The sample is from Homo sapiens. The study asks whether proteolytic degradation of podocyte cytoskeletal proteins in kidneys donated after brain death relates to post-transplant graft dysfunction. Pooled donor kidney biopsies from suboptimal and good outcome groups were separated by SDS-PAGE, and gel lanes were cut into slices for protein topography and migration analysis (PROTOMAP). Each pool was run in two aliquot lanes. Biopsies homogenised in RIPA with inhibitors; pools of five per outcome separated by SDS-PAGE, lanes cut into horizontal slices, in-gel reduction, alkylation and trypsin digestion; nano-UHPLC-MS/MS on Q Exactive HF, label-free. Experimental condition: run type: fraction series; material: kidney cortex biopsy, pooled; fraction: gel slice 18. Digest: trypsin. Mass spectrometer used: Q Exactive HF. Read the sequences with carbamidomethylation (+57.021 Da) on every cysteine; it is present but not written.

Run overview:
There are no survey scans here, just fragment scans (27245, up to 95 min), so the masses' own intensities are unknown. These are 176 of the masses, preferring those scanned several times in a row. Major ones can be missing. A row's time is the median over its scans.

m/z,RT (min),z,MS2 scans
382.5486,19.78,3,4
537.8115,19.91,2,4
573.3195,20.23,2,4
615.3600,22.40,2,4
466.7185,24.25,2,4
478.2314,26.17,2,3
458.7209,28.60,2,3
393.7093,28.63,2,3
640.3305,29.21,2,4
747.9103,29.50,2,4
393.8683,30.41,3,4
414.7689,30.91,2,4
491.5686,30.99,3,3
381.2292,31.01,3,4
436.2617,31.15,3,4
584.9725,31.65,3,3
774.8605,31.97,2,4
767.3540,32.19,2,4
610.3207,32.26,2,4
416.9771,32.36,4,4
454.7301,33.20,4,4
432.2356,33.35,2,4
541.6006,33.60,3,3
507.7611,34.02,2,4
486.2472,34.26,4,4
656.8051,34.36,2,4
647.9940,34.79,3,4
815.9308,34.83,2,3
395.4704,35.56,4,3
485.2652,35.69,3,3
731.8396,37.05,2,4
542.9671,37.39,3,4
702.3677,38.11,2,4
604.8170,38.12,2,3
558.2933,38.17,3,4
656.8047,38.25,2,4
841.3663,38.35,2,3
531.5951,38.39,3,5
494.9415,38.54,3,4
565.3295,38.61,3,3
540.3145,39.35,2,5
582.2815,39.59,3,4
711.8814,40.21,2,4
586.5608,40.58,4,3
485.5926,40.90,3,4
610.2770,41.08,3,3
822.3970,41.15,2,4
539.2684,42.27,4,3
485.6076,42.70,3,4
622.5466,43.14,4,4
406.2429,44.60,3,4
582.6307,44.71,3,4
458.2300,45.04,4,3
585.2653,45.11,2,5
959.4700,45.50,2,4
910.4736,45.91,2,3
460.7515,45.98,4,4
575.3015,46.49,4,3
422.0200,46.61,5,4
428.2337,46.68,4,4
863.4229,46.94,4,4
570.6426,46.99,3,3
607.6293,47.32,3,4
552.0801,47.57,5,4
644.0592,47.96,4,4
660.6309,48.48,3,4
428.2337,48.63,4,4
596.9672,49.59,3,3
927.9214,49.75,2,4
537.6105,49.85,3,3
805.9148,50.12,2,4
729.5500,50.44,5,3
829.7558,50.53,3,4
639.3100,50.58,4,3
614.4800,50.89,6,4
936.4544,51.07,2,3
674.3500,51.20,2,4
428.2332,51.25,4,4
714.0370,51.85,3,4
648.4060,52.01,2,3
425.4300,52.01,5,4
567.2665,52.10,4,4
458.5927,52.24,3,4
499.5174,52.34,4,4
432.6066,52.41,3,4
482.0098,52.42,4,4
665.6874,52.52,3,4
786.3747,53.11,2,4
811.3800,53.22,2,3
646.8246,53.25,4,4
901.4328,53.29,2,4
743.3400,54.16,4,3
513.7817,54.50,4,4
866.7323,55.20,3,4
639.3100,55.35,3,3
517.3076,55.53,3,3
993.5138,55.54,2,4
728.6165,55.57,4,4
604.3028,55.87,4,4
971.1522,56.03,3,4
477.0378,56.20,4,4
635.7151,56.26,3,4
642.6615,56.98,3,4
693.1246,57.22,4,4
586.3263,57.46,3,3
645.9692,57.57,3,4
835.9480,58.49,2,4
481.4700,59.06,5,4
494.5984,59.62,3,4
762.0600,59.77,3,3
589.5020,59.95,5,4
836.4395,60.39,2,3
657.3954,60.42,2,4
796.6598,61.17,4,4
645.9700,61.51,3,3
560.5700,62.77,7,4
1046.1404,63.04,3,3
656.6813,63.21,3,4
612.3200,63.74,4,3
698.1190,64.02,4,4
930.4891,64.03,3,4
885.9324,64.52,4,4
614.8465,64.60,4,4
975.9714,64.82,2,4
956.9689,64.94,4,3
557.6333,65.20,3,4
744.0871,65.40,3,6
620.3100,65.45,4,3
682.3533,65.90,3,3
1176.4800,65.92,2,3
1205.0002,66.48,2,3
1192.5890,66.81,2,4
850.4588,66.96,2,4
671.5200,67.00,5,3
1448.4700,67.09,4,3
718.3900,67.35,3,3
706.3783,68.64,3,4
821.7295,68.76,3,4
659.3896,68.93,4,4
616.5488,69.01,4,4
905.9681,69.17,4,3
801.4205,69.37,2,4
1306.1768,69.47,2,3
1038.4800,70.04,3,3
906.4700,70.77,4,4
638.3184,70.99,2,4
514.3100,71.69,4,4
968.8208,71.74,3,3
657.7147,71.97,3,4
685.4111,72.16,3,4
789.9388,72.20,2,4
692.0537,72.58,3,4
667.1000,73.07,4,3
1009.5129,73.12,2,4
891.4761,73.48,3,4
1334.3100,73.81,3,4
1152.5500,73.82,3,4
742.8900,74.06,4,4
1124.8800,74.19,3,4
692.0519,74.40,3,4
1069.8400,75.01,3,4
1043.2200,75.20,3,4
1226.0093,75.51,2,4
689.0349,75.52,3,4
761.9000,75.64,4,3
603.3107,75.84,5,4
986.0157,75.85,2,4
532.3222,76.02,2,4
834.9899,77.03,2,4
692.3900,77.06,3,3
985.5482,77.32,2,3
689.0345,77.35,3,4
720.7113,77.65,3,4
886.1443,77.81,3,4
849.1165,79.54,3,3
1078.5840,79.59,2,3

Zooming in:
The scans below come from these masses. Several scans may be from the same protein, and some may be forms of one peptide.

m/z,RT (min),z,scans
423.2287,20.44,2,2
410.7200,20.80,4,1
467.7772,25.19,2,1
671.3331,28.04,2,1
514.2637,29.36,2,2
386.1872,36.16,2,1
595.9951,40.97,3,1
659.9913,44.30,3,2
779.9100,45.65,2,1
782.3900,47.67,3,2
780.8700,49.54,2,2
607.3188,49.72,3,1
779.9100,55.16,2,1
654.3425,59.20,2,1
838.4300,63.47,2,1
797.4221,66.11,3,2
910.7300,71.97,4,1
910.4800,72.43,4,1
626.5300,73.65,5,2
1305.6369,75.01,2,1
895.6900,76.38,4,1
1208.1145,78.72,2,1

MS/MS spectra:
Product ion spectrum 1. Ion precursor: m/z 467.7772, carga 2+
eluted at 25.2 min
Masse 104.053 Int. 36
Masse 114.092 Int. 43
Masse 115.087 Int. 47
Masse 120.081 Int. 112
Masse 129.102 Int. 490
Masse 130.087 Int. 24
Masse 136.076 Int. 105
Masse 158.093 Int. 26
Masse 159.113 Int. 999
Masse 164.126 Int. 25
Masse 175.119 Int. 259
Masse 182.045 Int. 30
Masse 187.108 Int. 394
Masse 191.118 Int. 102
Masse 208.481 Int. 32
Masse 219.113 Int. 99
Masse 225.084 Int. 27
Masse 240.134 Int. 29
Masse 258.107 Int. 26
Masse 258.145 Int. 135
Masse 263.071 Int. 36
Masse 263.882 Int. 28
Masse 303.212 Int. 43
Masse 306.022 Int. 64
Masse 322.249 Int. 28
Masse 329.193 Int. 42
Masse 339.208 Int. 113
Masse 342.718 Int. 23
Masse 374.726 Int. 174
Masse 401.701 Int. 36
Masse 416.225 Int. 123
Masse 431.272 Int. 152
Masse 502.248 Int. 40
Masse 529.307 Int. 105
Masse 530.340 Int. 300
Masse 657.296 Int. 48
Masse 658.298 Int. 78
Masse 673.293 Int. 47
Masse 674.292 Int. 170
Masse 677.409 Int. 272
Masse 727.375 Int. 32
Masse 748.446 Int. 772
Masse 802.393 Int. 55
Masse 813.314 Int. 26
Fragment assignments: 120.081 [F immonium], 158.093 [y1-NH3], 159.113 [a2], 175.119 [y1], 187.108 [b2], 191.118 [internal-AF-CO], 219.113 [internal-AF], 240.134 [b3-H2O], 258.145 [b3], 303.212 [y2], 339.208 [y5++], 374.726 [y6++], 431.272 [y3], 530.340 [y4], 677.409 [y5], 748.446 [y6]
Proposed peptide: SVAFVQKR (99%)
Source protein: Kynurenine formamidase (AFMID, Q63HM1)

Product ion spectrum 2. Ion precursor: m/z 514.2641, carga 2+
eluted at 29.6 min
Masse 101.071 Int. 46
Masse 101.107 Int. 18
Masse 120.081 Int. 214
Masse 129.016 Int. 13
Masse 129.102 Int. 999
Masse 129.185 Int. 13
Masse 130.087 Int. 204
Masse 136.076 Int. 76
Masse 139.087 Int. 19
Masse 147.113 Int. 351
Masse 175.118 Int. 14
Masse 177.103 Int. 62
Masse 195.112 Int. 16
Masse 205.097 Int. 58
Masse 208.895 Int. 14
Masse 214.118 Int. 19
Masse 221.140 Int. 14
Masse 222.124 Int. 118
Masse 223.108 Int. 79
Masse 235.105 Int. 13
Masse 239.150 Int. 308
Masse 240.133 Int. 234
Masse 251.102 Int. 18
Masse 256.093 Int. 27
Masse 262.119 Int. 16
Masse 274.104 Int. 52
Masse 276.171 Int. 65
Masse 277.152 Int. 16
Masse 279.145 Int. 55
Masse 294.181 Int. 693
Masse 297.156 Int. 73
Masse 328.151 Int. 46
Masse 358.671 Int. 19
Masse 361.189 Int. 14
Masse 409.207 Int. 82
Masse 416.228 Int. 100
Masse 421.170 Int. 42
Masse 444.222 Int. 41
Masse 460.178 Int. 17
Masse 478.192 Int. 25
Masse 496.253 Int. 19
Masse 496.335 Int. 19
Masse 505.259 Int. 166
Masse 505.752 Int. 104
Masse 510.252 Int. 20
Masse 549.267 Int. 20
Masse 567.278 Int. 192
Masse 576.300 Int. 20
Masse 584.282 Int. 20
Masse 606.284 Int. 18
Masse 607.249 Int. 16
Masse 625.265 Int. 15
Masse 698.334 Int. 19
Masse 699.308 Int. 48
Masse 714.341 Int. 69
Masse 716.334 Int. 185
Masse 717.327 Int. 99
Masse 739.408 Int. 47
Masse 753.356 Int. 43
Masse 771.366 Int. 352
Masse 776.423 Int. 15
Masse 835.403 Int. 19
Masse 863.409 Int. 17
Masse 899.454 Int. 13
Fragment assignments: 101.071 [a1], 101.107 [K immonium], 120.081 [F immonium], 129.102 [y1-H2O], 130.087 [y1-NH3], 147.113 [y1], 177.103 [internal-GF-CO], 205.097 [internal-GF], 222.124 [b4-H2O++], 239.150 [b2-H2O], 240.133 [b2-NH3], 256.093 [internal-GTD-H2O], 262.119 [internal-GFG], 274.104 [internal-GTD], 276.171 [y2-H2O], 277.152 [y2-NH3], 294.181 [y2], 297.156 [b3-NH3], 358.671 [b7-H2O++], 409.207 [y3], 421.170 [internal-FGTD], 444.222 [b4-NH3], 505.259 [precursor-H2O++], 505.752 [precursor-NH3++], 510.252 [y4], 549.267 [y5-H2O], 567.278 [y5], 714.341 [y6], 716.334 [b7-H2O], 717.327 [b7-NH3], 753.356 [y7-H2O], 771.366 [y7], 863.409 [b8-H2O], 899.454 [y8]
Proposed peptide: QKGFGTDFK (99%)
Source protein: Beta-hexosaminidase subunit beta (HEXB, P07686)

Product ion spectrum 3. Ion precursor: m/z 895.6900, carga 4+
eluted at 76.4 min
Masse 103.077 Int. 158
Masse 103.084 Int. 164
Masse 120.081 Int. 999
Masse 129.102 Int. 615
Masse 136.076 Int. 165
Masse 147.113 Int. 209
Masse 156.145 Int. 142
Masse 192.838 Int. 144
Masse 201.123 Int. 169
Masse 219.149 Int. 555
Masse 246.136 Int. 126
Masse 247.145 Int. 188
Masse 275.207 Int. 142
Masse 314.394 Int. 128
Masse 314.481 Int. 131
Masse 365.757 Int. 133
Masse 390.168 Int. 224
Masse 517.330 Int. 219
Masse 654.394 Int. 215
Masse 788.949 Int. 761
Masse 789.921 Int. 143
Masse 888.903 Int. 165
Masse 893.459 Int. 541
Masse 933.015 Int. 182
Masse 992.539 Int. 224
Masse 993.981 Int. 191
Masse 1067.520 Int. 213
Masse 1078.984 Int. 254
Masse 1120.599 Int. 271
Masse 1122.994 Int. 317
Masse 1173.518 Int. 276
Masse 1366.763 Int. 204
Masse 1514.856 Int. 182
Fragment assignments: 120.081 [F immonium], 129.102 [y1-H2O], 136.076 [Y immonium], 147.113 [y1], 201.123 [b2], 275.207 [y2], 893.459 [b8], 992.539 [b9], 1078.984 [y17++], 1120.599 [b11]
Proposed peptide: SILHDVVEVAGLTSFSFGEDDDCRYVMIFKK with an M+2 precursor (60%)
Source protein: Sperm-associated antigen 7 (SPAG7, O75391), if the peptide is right

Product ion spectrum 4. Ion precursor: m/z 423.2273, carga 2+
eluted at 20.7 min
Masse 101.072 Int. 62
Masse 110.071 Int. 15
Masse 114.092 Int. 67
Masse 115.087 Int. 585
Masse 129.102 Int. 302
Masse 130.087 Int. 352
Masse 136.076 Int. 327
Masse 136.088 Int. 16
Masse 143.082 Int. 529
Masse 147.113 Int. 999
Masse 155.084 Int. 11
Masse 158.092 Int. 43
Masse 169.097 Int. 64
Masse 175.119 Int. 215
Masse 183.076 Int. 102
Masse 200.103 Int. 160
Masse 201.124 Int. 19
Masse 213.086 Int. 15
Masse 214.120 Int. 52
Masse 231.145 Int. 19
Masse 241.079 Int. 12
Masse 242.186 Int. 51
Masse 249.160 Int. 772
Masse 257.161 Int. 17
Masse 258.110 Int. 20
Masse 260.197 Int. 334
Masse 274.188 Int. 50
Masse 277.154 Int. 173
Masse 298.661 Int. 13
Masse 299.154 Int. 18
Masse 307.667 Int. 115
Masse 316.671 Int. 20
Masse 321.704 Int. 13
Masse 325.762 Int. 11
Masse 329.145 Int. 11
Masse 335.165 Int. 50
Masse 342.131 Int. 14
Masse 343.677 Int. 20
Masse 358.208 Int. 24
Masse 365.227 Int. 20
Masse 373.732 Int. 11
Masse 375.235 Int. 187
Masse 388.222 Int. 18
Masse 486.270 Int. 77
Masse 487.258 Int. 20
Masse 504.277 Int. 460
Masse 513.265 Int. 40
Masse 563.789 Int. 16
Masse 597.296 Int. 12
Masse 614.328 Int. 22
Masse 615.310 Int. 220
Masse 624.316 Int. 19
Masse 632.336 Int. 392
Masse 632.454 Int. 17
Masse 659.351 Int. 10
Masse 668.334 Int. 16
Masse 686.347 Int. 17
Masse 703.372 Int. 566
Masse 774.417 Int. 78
Fragment assignments: 101.072 [Q immonium], 115.087 [a2], 143.082 [b2], 158.092 [y1-NH3], 175.119 [y1], 200.103 [internal-AQ], 201.124 [internal-TV], 214.120 [b3], 257.161 [y2-NH3], 258.110 [internal-QE], 274.188 [y2], 307.667 [y5-H2O++], 316.671 [y5++], 329.145 [internal-AQE], 343.677 [y6-NH3++], 358.208 [y3-NH3], 375.235 [y3], 486.270 [y4-H2O], 504.277 [y4], 614.328 [y5-H2O], 615.310 [y5-NH3], 632.336 [y5], 686.347 [y6-NH3], 703.372 [y6], 774.417 [y7]
Proposed peptide: AAAQETVR (99%)
Source protein: (3R)-3-hydroxyacyl-CoA dehydrogenase (HSD17B8, Q92506)

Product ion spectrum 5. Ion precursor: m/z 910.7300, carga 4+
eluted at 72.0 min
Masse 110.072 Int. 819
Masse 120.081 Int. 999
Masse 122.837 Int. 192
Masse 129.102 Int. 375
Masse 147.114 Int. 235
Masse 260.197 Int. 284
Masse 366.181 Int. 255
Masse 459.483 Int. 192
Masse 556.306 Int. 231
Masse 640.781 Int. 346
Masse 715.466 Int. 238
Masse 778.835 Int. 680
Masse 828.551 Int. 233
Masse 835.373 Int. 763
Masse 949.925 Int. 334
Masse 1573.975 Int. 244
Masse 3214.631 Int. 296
Fragment assignments: 110.072 [H immonium], 120.081 [F immonium], 129.102 [y1-H2O], 147.114 [y1], 260.197 [y2], 640.781 [b11++], 715.466 [y6], 778.835 [b13++], 828.551 [y7], 835.373 [b14++]
Proposed peptide: ASFEELHDVDHFEIVENLTQKDNVLTQIILK with an M+2 precursor (50%)
Source protein: Kynurenine formamidase (AFMID, Q63HM1), if the peptide is right

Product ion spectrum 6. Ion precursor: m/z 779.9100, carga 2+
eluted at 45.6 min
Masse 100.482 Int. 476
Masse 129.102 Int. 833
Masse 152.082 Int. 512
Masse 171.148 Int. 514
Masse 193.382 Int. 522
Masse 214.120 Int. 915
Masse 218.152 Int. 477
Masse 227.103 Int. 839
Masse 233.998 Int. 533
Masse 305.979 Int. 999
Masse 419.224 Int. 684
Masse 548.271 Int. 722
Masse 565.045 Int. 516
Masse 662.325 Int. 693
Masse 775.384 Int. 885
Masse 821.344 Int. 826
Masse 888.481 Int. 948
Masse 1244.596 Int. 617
Fragment assignments: 129.102 [y1-H2O], 214.120 [b2], 419.224 [y4], 548.271 [y5], 775.384 [y7], 888.481 [y8]
Proposed peptide: VNTENLLQVENTGK (90%)
Source protein: Phenazine biosynthesis-like domain-containing protein (PBLD, P30039)

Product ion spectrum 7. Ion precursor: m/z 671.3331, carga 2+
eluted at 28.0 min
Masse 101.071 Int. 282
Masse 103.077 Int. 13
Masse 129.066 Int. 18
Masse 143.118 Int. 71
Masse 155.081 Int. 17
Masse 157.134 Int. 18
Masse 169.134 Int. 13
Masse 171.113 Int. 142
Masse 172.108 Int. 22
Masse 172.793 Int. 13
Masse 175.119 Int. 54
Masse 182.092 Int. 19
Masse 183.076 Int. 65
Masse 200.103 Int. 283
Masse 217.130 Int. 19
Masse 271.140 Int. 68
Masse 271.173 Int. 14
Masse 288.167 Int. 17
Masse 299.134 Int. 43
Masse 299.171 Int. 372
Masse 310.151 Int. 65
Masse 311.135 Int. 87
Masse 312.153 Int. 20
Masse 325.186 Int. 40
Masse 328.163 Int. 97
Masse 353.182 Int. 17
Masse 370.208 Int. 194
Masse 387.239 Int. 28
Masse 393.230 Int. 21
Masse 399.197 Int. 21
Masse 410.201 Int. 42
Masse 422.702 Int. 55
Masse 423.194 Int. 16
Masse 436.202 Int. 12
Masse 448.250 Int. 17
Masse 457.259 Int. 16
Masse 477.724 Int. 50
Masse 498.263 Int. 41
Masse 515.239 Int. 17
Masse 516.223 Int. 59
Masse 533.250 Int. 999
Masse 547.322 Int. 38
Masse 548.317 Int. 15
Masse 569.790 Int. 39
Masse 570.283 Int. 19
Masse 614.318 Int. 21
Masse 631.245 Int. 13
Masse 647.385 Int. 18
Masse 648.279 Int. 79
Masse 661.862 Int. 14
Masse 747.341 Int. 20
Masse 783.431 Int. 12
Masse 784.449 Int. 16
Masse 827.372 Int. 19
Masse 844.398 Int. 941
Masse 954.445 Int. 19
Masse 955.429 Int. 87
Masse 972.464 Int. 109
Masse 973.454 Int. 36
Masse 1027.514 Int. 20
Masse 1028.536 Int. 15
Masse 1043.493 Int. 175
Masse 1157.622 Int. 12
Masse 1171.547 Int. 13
Fragment assignments: 101.071 [Q immonium], 143.118 [a2], 171.113 [b2], 172.108 [internal-AQ-CO], 175.119 [y1], 200.103 [internal-AQ], 271.140 [internal-AQA], 271.173 [a3], 299.171 [b3], 312.153 [internal-PVD], 325.186 [internal-QPV], 328.163 [internal-QAQ], 353.182 [b4-NH3], 370.208 [b4], 399.197 [internal-AQAQ], 422.702 [y7++], 436.202 [y3], 477.724 [y8-H2O++], 498.263 [b5], 515.239 [y4-H2O], 516.223 [y4-NH3], 533.250 [y4], 631.245 [y5-NH3], 648.279 [y5], 747.341 [y6], 827.372 [y7-NH3], 844.398 [y7], 954.445 [y8-H2O], 955.429 [y8-NH3], 972.464 [y8], 1043.493 [y9], 1171.547 [y10]
Proposed peptide: VAQAQPVDPTCR (99%)
Source protein: Kynurenine formamidase (AFMID, Q63HM1)

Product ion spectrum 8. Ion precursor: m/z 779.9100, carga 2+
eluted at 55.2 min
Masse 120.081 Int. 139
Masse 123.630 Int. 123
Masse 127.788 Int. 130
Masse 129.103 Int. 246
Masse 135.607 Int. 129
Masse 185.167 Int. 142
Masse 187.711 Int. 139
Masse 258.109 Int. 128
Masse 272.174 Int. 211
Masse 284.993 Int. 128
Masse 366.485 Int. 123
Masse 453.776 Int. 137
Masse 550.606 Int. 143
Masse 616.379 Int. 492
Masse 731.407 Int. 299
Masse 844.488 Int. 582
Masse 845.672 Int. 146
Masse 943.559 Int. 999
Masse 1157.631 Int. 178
Fragment assignments: 258.109 [internal-EQ], 616.379 [y6], 731.407 [y7], 844.488 [y8], 943.559 [y9]
Proposed peptide: GSEQDVVIDTGLGLR (90%)
Source protein: Acyl-coenzyme A thioesterase MBLAC2 (MBLAC2, Q68D91)

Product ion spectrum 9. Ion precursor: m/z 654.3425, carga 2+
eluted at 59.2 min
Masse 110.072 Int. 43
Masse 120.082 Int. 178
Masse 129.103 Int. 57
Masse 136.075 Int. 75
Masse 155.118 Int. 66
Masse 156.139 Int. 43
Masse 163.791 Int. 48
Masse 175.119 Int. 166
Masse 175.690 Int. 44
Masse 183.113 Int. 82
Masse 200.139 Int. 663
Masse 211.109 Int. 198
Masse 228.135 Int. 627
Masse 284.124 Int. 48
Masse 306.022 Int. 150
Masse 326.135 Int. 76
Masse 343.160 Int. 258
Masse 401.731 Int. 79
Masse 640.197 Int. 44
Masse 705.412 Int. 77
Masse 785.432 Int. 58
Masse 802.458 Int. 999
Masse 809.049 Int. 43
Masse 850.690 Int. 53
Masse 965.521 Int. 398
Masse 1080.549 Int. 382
Fragment assignments: 120.082 [F immonium], 136.075 [Y immonium], 175.119 [y1], 200.139 [a2], 211.109 [b2-NH3], 228.135 [b2], 326.135 [b3-NH3], 343.160 [b3], 401.731 [y7++], 705.412 [y6], 785.432 [y7-NH3], 802.458 [y7], 965.521 [y8], 1080.549 [y9]
Proposed peptide: NLDYPFGNVLR (99%)
Source protein: N-acylethanolamine-hydrolyzing acid amidase (NAAA, Q02083)

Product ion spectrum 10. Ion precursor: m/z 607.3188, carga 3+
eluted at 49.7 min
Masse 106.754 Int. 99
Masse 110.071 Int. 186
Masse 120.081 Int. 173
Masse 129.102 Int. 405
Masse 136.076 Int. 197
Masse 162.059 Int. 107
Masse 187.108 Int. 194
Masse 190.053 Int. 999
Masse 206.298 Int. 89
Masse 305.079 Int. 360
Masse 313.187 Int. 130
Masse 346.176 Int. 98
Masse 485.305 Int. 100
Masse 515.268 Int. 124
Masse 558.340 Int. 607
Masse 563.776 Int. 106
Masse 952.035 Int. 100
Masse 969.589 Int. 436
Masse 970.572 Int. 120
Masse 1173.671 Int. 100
Fragment assignments: 120.081 [F immonium], 129.102 [y1-H2O], 162.059 [a1], 187.108 [internal-VS], 190.053 [b1], 305.079 [b2], 313.187 [internal-PSK], 558.340 [y4], 969.589 [y8], 1173.671 [y10]
Proposed peptide: [Acetyl]-M[Oxidation]DVSGVGFPSKVPWKK (90%)
Source protein: Kynurenine formamidase (AFMID, Q63HM1)

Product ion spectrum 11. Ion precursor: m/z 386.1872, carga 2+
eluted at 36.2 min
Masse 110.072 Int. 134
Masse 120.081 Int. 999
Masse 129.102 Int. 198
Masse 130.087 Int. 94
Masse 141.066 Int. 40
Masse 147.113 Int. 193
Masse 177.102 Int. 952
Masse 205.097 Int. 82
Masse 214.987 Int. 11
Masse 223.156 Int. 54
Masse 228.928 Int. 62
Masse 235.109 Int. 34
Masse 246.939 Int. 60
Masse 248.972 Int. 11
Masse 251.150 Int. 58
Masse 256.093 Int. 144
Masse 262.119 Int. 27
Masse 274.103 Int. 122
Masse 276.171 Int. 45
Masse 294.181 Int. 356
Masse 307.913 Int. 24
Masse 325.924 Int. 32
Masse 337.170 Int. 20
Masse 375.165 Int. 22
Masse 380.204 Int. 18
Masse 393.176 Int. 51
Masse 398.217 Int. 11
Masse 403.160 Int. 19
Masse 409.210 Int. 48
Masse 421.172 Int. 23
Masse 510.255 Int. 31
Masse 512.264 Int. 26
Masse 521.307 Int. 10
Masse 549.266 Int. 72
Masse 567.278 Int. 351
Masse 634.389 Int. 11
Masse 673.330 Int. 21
Against scan 2, the neutral mass is about 256.15 Da lighter. The peaks in common include that scan's y1, y2, y3, y4 and y5.
Fragment assignments: 120.081 [F immonium], 129.102 [y1-H2O], 130.087 [y1-NH3], 147.113 [y1], 177.102 [a2], 205.097 [b2], 256.093 [internal-GTD-H2O], 262.119 [b3], 274.103 [internal-GTD], 276.171 [y2-H2O], 294.181 [y2], 409.210 [y3], 421.172 [internal-FGTD], 510.255 [y4], 549.266 [y5-H2O], 567.278 [y5]
Proposed peptide: GFGTDFK (99%)
Source protein: Beta-hexosaminidase subunit beta (HEXB, P07686)

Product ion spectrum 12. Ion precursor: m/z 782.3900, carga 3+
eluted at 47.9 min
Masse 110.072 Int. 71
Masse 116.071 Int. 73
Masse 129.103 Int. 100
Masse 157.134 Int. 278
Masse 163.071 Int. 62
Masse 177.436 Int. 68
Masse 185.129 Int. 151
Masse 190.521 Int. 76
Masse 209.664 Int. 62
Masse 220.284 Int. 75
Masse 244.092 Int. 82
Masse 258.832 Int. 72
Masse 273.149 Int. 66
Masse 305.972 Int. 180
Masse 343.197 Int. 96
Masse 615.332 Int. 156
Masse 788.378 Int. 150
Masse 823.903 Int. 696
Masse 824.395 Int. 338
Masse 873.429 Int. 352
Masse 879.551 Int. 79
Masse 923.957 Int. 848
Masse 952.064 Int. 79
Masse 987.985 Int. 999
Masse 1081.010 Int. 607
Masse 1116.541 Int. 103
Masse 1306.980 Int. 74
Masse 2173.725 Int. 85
Fragment assignments: 157.134 [a2], 185.129 [b2], 244.092 [internal-GEG], 343.197 [internal-ATVA], 615.332 [y11++], 788.378 [y14++], 823.903 [y15++], 873.429 [y16++], 923.957 [y17++], 987.985 [y19++], 1081.010 [y21++], 1116.541 [y22++]
Proposed peptide: LAGEGATVAACDLDRAAAQETVR (90%)
Source protein: (3R)-3-hydroxyacyl-CoA dehydrogenase (HSD17B8, Q92506)

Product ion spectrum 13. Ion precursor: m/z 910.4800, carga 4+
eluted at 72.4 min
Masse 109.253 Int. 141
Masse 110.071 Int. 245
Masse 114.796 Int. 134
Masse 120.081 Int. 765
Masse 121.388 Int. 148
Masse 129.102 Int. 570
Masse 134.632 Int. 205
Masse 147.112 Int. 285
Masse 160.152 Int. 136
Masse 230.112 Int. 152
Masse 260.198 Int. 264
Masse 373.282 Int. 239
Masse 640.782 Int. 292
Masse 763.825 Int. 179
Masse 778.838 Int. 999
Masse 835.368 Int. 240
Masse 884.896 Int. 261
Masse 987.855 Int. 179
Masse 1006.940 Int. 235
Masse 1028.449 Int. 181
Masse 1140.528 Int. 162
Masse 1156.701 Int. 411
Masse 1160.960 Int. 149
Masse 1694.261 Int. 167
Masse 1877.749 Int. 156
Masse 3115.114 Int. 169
Fragment assignments: 110.071 [H immonium], 120.081 [F immonium], 129.102 [y1-H2O], 147.112 [y1], 230.112 [internal-TQ], 260.198 [y2], 373.282 [y3], 640.782 [b11++], 778.838 [b13++], 835.368 [b14++], 884.896 [b15++], 987.855 [y25+++], 1028.449 [b9], 1156.701 [y10]
Proposed peptide: ASFEELHDVDHFEIVENLTQKDNVLTQIILK with an M+1 precursor (65%); else ASFEELHDVDHFEIVEN[Deamidated]LTQKDNVLTQIILK (25%)
Source protein: Kynurenine formamidase (AFMID, Q63HM1)

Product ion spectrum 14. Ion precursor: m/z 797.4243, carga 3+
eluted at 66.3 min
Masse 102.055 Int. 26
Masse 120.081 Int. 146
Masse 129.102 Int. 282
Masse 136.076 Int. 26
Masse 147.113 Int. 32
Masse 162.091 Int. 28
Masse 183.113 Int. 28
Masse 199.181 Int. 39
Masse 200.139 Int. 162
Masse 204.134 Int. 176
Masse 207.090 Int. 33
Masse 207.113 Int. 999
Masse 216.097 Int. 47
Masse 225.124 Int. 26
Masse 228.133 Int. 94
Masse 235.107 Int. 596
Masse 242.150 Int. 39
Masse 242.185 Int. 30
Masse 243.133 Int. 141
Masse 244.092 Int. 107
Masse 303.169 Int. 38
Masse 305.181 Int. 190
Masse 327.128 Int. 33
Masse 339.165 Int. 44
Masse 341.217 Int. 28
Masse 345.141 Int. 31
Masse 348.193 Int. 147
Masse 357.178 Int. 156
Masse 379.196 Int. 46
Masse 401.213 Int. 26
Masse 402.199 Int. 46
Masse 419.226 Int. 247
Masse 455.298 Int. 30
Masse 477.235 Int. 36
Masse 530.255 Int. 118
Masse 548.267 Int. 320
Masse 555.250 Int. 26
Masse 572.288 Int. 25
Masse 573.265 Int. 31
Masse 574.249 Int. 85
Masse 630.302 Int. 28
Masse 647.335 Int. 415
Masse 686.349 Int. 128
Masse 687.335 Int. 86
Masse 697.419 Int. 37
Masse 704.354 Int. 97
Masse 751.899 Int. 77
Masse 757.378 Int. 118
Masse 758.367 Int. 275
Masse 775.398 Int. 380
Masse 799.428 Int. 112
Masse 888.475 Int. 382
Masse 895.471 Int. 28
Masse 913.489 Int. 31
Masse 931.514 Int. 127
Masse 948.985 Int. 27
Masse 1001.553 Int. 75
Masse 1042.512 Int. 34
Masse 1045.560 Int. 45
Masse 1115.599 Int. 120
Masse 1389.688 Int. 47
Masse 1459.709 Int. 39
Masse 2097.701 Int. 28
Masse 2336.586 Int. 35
Relative to scan 6, the neutral mass is about 831.45 Da heavier. Recurring here: that scan's y4, y5, y7 and y8. Moved by the same mass: that scan's b2 to 1045.560 (b9 here).
Fragment assignments: 102.055 [E immonium], 120.081 [F immonium], 129.102 [y1-H2O], 147.113 [y1], 200.139 [internal-NL-CO], 204.134 [y2], 207.113 [a2], 216.097 [internal-NT], 225.124 [internal-LE-H2O], 228.133 [internal-NL], 235.107 [b2], 242.150 [internal-LQ], 242.185 [internal-LK], 243.133 [internal-LE], 244.092 [internal-EN], 305.181 [y3], 327.128 [internal-NTE-H2O], 339.165 [internal-LEN-H2O], 341.217 [internal-NLL], 345.141 [internal-NTE], 348.193 [b3], 357.178 [internal-LEN], 379.196 [y7-H2O++], 401.213 [y4-H2O], 402.199 [y4-NH3], 419.226 [y4], 455.298 [internal-NLKV], 477.235 [b4], 530.255 [y5-H2O], 548.267 [y5], 573.265 [b5-H2O], 574.249 [b5-NH3], 630.302 [y6-NH3], 647.335 [y6], 686.349 [b6-H2O], 687.335 [b6-NH3], 704.354 [b6], 751.899 [b13++], 757.378 [y7-H2O], 758.367 [y7-NH3], 775.398 [y7], 799.428 [b14-H2O++], 888.475 [y8], 913.489 [b16-NH3++], 931.514 [b8], 1001.553 [y9], 1045.560 [b9], 1115.599 [y10], 1389.688 [b12]
Proposed peptide: SFLENLKVNTENLLQVENTGK (99%)
Source protein: Phenazine biosynthesis-like domain-containing protein (PBLD, P30039)

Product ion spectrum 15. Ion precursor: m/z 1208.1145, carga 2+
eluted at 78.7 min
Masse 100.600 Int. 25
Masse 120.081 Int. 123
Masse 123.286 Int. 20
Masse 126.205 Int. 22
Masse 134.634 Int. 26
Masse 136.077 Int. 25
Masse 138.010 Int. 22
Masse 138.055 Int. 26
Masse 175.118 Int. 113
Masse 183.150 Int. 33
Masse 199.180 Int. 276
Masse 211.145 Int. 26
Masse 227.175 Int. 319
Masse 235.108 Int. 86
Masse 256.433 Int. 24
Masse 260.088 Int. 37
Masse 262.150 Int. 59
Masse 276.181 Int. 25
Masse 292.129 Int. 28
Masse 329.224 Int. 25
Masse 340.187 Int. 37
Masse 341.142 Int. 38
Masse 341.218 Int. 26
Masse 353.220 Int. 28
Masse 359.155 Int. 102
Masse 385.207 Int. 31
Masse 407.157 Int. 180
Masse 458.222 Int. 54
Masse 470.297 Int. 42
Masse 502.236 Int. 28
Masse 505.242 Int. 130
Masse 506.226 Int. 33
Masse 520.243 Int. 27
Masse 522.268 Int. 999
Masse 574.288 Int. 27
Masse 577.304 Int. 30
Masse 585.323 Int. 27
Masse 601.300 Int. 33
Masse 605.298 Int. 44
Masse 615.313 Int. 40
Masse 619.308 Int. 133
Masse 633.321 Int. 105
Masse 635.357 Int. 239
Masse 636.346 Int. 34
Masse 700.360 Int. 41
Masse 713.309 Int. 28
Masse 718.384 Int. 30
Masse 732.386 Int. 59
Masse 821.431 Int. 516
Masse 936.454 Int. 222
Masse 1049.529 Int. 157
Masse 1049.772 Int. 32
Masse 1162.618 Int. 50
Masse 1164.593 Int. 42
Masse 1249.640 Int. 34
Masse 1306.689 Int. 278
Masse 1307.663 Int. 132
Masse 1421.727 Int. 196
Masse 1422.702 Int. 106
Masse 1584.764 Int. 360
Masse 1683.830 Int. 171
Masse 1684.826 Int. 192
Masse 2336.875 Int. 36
Fragment assignments: 120.081 [F immonium], 136.077 [Y immonium], 175.118 [y1], 183.150 [internal-LP-CO], 199.180 [a2], 211.145 [internal-LP], 227.175 [b2], 235.108 [internal-FS], 260.088 [internal-SGD], 262.150 [y2], 292.129 [internal-FSG], 359.155 [internal-SGDV], 407.157 [internal-FSGD], 505.242 [y4-NH3], 522.268 [y4], 615.313 [b6-H2O], 633.321 [b6], 635.357 [y5], 732.386 [b7], 821.431 [y6], 936.454 [y7], 1049.529 [y8], 1162.618 [y9], 1249.640 [y10], 1306.689 [y11], 1421.727 [y12], 1584.764 [y13], 1683.830 [y14], 1684.826 [y14 M+1]
Proposed peptide: ILFSGDVVYDGSLIDWLPYSR (99%)
Source protein: Acyl-coenzyme A thioesterase MBLAC2 (MBLAC2, Q68D91)

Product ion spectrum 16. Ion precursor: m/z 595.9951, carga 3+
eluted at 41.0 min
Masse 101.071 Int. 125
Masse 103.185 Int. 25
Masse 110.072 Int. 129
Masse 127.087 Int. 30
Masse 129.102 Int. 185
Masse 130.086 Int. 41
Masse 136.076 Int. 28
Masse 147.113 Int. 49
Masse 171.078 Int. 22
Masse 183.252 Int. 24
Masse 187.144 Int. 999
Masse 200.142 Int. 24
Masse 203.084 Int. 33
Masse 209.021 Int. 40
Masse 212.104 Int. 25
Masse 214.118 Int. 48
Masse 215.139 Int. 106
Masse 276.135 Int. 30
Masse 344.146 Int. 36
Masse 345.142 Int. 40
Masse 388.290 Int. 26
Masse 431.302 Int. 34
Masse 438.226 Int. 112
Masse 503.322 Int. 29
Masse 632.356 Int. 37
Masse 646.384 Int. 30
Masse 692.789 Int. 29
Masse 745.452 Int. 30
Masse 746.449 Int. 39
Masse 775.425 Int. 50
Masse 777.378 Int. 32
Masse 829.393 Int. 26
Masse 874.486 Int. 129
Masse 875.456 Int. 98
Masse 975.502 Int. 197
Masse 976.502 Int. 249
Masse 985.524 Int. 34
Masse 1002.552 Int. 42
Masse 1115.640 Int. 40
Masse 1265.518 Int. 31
Relative to scan 6, this peptide measures about 227.16 Da heavier. The peaks in common include scan 6's b2. Shifted by that mass: that scan's y4 to 646.384 (y6 here), y5 to 775.425 (y7 here), y7 to 1002.552 (y9 here), y8 to 1115.640 (y10 here).
Fragment assignments: 101.071 [Q immonium], 129.102 [y1-H2O], 130.086 [y1-NH3], 147.113 [y1], 214.118 [b2], 431.302 [y4], 646.384 [y6], 775.425 [y7], 874.486 [y8], 985.524 [y9-NH3], 1002.552 [y9], 1115.640 [y10]
Proposed peptide: VNTENLLQVENTGKVK (90%)
Source protein: Phenazine biosynthesis-like domain-containing protein (PBLD, P30039)

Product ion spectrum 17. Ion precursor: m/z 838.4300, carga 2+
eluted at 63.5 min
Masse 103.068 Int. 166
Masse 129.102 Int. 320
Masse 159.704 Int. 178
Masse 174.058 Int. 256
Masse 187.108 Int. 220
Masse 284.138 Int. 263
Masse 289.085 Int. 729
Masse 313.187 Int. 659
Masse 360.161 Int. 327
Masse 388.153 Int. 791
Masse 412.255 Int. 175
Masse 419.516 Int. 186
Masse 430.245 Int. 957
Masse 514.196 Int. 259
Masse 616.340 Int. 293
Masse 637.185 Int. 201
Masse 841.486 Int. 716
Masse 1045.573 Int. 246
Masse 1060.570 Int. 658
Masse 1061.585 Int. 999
Fragment assignments: 129.102 [y1-H2O], 174.058 [b1], 187.108 [internal-VS], 284.138 [internal-PW], 289.085 [b2], 313.187 [internal-PSK], 360.161 [a3], 388.153 [b3], 412.255 [internal-PSKV], 430.245 [y3], 514.196 [b5-H2O], 841.486 [y7], 1045.573 [y9]
Proposed peptide: [Acetyl]-MDVSGVGFPSKVPWK (90%)
Source protein: Kynurenine formamidase (AFMID, Q63HM1)

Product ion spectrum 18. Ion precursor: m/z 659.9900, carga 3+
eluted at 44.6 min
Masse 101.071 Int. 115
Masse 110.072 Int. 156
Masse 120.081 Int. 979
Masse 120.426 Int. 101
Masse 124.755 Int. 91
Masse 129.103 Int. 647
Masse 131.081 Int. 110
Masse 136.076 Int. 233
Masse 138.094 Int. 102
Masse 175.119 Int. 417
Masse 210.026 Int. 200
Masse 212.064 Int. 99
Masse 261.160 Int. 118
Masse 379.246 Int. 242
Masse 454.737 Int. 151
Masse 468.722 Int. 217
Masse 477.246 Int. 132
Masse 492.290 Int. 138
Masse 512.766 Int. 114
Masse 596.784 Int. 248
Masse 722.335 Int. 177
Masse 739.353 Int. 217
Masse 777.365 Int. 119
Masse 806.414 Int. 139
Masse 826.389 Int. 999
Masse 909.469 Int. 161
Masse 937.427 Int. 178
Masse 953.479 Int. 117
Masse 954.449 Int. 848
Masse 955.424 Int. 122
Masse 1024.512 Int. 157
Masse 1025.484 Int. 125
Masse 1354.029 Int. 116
Fragment assignments: 101.071 [Q immonium], 110.072 [H immonium], 120.081 [F immonium], 175.119 [y1], 379.246 [b3], 468.722 [y8-H2O++], 477.246 [b8++], 492.290 [y4], 512.766 [b9++], 722.335 [y6-NH3], 739.353 [y6], 806.414 [b7], 826.389 [y7], 937.427 [y8-NH3], 953.479 [b8], 954.449 [y8], 1024.512 [b9], 1025.484 [y9]
Proposed peptide: KLHPTDNFAQSSCFGLR (99%)
Source protein: Phenazine biosynthesis-like domain-containing protein (PBLD, P30039)

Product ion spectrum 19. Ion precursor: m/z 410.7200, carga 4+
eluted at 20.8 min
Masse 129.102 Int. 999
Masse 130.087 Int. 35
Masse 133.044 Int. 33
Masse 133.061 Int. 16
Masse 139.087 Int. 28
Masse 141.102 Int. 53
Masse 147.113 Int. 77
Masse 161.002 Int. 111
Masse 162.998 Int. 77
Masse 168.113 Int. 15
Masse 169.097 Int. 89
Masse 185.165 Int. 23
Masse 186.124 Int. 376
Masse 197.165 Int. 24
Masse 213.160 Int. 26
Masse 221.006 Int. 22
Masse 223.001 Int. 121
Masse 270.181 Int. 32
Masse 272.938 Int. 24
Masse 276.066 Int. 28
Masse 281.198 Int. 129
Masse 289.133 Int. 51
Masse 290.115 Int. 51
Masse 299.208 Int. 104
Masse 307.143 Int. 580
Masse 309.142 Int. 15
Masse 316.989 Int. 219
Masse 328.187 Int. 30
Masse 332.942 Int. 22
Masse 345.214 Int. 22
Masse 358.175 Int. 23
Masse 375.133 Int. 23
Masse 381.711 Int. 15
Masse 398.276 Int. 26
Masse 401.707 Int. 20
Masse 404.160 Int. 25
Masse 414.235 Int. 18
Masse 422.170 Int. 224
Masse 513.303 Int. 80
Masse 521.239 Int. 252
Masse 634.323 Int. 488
Fragment assignments: -
Proposed peptide: unassigned
Several fragments fit a peptide of similar m/z: GKLVDCK [z=2] - 147.113 [y1], 186.124 [b2], 299.208 [b3], 307.143 [y2], 398.276 [b4], 422.170 [y3], 513.303 [b5], 521.239 [y4], 634.323 [y5]

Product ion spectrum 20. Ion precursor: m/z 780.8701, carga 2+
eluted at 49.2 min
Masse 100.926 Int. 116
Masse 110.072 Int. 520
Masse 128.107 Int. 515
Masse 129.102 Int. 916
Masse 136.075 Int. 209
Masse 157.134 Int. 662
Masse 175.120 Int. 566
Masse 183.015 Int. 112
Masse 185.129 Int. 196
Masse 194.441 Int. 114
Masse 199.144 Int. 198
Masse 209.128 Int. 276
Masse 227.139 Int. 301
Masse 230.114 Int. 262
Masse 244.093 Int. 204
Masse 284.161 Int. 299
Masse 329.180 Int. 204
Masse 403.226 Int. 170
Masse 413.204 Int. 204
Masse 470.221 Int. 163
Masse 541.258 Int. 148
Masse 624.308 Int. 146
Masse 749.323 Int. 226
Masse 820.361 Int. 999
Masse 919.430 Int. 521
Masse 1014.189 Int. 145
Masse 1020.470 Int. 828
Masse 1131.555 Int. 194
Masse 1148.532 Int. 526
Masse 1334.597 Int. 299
Fragment assignments: 128.107 [a1], 175.120 [y1], 199.144 [a2], 209.128 [b2-H2O], 227.139 [b2], 230.114 [internal-GAT], 244.093 [internal-GEG], 284.161 [b3], 329.180 [internal-GATV], 403.226 [y3], 413.204 [b4], 470.221 [b5], 541.258 [b6], 624.308 [b7-H2O], 749.323 [y6], 820.361 [y7], 919.430 [y8], 1020.470 [y9], 1148.532 [y11], 1334.597 [y13]
Proposed peptide: [Acetyl]-LAGEGATVAACDLDR (90%)
Source protein: (3R)-3-hydroxyacyl-CoA dehydrogenase (HSD17B8, Q92506)

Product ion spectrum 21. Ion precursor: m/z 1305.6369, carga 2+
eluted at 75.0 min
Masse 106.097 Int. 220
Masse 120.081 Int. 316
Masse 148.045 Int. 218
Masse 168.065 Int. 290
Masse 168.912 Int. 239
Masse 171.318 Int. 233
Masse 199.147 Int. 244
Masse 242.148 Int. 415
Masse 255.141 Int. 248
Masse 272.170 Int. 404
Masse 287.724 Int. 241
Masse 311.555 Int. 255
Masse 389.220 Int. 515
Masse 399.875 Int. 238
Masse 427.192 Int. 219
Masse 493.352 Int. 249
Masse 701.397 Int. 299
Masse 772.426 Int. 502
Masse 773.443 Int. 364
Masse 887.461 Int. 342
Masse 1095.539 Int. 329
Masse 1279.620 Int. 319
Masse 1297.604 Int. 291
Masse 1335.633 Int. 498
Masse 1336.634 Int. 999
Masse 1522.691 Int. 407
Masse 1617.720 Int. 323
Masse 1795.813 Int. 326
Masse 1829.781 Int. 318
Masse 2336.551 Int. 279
Fragment assignments: 120.081 [F immonium], 242.148 [b2], 255.141 [y2-NH3], 272.170 [y2], 389.220 [b3], 701.397 [y6], 772.426 [y7], 887.461 [y8], 1335.633 [y12]
Proposed peptide: QLFIGGEACLWGEYVDATNLTPR (90%)
Source protein: Beta-hexosaminidase subunit beta (HEXB, P07686)

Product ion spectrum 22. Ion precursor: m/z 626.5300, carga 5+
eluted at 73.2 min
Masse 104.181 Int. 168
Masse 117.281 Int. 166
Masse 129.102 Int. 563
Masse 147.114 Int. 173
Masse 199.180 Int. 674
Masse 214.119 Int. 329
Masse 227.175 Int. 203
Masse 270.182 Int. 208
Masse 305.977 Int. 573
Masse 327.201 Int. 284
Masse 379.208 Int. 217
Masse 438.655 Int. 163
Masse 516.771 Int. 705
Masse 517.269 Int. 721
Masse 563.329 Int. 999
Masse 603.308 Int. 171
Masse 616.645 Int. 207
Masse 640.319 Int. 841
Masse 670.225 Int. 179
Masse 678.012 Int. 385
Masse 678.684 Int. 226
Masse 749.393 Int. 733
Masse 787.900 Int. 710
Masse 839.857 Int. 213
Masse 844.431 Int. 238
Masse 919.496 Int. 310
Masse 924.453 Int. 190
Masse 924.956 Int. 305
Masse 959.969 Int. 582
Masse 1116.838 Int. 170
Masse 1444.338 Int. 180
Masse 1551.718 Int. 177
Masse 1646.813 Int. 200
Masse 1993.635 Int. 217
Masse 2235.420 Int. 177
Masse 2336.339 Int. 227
Fragment assignments: -
Proposed peptide: no peptide assigned

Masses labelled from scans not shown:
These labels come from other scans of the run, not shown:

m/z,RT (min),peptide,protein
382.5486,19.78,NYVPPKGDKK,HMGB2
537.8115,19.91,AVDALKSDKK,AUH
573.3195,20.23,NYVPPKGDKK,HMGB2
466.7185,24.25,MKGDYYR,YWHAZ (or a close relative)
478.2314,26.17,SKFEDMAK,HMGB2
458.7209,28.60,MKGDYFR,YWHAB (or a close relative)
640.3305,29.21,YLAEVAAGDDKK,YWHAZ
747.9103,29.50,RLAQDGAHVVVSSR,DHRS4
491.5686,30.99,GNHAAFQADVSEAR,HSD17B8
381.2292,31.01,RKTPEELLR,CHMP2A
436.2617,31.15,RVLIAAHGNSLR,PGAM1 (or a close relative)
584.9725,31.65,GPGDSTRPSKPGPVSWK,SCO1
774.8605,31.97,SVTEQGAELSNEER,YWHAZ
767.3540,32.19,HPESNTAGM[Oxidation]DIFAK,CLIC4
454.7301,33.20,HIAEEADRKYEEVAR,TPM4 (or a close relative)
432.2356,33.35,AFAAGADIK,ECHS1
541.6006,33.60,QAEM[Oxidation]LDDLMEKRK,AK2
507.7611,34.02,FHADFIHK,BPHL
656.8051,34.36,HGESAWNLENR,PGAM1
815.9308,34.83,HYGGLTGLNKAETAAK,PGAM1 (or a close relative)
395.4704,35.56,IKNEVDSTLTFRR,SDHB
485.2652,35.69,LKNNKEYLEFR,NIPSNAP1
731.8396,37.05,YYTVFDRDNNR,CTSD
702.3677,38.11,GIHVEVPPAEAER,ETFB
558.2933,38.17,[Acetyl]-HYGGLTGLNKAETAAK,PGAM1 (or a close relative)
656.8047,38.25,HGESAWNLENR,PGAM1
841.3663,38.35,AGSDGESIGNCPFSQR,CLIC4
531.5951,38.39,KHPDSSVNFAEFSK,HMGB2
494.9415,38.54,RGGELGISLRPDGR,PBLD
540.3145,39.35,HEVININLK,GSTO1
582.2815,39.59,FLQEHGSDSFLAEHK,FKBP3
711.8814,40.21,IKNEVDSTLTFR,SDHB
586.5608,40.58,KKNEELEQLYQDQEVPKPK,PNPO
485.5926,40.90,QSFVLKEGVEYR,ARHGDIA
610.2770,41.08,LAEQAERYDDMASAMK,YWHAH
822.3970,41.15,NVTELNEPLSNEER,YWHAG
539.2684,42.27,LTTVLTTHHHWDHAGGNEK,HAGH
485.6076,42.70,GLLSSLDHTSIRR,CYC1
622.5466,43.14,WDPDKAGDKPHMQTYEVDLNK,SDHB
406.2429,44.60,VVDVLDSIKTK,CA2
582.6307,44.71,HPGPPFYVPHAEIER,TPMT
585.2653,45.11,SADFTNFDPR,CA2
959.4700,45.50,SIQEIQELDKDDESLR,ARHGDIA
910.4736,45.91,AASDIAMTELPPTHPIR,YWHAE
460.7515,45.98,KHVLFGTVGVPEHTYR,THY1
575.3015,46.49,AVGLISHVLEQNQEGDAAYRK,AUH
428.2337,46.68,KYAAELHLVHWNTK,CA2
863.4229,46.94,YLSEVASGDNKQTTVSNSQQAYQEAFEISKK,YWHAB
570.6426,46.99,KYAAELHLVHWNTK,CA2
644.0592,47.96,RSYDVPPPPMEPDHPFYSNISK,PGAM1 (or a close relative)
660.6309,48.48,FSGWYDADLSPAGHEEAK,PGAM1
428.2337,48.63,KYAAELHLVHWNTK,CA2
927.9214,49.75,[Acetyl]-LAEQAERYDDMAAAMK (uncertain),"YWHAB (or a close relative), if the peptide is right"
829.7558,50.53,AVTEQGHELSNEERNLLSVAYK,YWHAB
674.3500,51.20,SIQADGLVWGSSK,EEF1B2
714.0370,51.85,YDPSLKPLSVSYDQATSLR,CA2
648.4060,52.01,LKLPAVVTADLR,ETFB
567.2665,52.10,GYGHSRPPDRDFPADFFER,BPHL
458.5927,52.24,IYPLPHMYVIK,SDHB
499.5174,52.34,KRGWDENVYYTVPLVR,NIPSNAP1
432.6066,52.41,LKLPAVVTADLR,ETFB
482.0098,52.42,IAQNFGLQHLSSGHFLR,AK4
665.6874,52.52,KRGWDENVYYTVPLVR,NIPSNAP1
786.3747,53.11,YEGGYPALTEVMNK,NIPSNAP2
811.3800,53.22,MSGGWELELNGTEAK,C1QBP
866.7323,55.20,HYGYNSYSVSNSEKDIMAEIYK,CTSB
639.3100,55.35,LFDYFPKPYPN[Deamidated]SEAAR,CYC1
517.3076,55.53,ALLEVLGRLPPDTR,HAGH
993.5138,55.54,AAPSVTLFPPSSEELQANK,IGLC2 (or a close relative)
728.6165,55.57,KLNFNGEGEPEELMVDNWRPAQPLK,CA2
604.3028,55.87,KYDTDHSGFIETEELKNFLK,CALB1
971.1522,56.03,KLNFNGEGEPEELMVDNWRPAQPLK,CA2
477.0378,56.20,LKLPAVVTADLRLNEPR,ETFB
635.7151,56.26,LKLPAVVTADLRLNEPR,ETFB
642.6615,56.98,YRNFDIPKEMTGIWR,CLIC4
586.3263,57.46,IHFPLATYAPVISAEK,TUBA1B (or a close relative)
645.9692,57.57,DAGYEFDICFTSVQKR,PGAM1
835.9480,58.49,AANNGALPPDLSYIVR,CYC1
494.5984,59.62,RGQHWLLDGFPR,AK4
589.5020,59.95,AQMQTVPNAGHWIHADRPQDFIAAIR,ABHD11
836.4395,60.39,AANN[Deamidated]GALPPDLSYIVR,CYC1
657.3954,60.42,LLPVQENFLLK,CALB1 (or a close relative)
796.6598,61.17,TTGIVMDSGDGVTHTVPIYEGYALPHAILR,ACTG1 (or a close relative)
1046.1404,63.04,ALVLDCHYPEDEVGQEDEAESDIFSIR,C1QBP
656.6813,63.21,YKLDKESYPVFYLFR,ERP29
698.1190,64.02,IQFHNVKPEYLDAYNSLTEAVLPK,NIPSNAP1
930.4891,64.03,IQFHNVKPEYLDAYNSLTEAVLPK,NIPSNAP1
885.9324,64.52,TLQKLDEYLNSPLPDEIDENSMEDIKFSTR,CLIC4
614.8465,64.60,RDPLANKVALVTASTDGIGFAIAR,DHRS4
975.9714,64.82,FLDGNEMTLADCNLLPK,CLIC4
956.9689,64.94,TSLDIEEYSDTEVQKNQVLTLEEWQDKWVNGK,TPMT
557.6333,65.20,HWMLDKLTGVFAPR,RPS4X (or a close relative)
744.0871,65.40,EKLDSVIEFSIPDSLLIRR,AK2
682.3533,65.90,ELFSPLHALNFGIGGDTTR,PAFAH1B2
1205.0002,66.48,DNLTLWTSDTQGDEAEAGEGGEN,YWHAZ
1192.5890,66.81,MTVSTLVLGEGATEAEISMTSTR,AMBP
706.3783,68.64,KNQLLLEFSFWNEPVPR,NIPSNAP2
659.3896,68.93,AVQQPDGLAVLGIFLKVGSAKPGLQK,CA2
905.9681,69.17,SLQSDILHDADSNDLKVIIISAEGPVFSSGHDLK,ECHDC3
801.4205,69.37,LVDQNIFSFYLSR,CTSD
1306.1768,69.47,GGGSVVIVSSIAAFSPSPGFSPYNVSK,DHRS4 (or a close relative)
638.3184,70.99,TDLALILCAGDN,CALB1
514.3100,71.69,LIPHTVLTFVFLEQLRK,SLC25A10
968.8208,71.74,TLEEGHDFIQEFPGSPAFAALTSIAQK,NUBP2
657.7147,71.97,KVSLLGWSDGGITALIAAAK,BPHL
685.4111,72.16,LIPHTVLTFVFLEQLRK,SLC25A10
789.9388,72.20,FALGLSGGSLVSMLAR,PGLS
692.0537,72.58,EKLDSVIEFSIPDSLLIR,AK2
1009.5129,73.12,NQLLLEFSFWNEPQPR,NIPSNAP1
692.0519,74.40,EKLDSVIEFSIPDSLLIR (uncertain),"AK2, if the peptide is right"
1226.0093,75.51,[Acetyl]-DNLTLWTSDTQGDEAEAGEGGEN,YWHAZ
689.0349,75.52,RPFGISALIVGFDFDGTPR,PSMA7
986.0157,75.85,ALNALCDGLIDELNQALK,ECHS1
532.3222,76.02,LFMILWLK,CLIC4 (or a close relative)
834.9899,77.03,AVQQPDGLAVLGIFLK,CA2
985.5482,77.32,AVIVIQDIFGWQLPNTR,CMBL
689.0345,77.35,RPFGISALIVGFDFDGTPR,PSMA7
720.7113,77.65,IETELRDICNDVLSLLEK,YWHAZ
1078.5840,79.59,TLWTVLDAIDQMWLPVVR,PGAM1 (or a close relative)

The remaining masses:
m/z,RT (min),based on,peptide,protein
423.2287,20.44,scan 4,AAAQETVR,HSD17B8
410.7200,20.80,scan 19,unknown,-
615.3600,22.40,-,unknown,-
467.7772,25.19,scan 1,SVAFVQKR,AFMID
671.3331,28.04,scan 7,VAQAQPVDPTCR,AFMID
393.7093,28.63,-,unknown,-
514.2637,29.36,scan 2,QKGFGTDFK,HEXB
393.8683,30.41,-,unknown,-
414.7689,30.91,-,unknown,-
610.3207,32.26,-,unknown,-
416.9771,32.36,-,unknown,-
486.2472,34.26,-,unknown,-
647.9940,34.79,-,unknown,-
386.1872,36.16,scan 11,GFGTDFK,HEXB
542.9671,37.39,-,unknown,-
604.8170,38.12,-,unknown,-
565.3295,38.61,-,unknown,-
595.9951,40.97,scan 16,VNTENLLQVENTGKVK,PBLD
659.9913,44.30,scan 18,KLHPTDNFAQSSCFGLR,PBLD
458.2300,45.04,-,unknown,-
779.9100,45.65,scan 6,VNTENLLQVENTGK,PBLD
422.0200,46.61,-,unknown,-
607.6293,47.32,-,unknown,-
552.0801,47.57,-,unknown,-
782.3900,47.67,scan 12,LAGEGATVAACDLDRAAAQETVR,HSD17B8
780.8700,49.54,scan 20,[Acetyl]-LAGEGATVAACDLDR,HSD17B8
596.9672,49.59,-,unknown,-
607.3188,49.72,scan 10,[Acetyl]-M[Oxidation]DVSGVGFPSKVPWKK,AFMID
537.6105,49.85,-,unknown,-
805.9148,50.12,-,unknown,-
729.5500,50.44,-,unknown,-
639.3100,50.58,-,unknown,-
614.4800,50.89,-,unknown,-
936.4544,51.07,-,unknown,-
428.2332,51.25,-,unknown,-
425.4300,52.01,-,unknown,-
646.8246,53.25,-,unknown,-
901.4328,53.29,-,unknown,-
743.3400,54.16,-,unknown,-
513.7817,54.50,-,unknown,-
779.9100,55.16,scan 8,GSEQDVVIDTGLGLR,MBLAC2
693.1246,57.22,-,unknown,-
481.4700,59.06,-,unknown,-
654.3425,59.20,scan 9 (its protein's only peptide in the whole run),NLDYPFGNVLR,NAAA (rests on one peptide)
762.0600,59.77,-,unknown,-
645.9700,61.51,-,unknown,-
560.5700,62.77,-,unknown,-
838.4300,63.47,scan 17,[Acetyl]-MDVSGVGFPSKVPWK,AFMID
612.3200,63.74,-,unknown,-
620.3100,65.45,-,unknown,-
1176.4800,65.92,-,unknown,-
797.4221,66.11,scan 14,SFLENLKVNTENLLQVENTGK,PBLD
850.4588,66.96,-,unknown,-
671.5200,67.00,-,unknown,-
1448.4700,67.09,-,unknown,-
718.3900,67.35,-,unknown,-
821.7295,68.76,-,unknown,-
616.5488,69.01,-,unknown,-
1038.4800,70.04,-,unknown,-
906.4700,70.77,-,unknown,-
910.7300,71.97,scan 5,ASFEELHDVDHFEIVENLTQKDNVLTQIILK with an M+2 precursor (uncertain),"AFMID, if the peptide is right"
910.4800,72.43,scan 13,ASFEELHDVDHFEIVENLTQKDNVLTQIILK with an M+1 precursor (uncertain),AFMID
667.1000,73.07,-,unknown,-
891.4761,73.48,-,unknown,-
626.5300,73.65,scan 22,unknown,-
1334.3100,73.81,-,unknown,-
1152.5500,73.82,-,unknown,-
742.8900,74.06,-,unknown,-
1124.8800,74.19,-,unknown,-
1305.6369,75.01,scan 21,QLFIGGEACLWGEYVDATNLTPR,HEXB
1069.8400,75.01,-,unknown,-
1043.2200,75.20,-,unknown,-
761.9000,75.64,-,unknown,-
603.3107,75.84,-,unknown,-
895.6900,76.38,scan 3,SILHDVVEVAGLTSFSFGEDDDCRYVMIFKK with an M+2 precursor (uncertain),"SPAG7, if the peptide is right"
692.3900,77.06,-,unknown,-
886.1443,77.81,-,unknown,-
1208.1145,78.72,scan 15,ILFSGDVVYDGSLIDWLPYSR,MBLAC2
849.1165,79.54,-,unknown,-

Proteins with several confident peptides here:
- Scans 1, 7, 10, 13 and 17: 5 peptides of Kynurenine formamidase (AFMID, Q63HM1). These scans cover residues 2-17, 144-151, 227-238 and 269-299 of its 303 residues. Scan 5 may belong here too.
- Scans 2, 11 and 21: 3 peptides of Beta-hexosaminidase subunit beta (HEXB, P07686). These scans cover residues 373-381 and 479-501 of its 556 residues.
- Scans 4, 12 and 20: 3 peptides of (3R)-3-hydroxyacyl-CoA dehydrogenase (HSD17B8, Q92506). These scans cover residues 31-53 of its 261 residues.
- Scans 6, 14, 16 and 18: 4 peptides of Phenazine biosynthesis-like domain-containing protein (PBLD, P30039). These scans cover residues 52-68 and 172-194 of its 288 residues.
- Scans 8 and 15: 2 peptides of Acyl-coenzyme A thioesterase MBLAC2 (MBLAC2, Q68D91). These scans cover residues 37-51 and 184-204 of its 279 residues.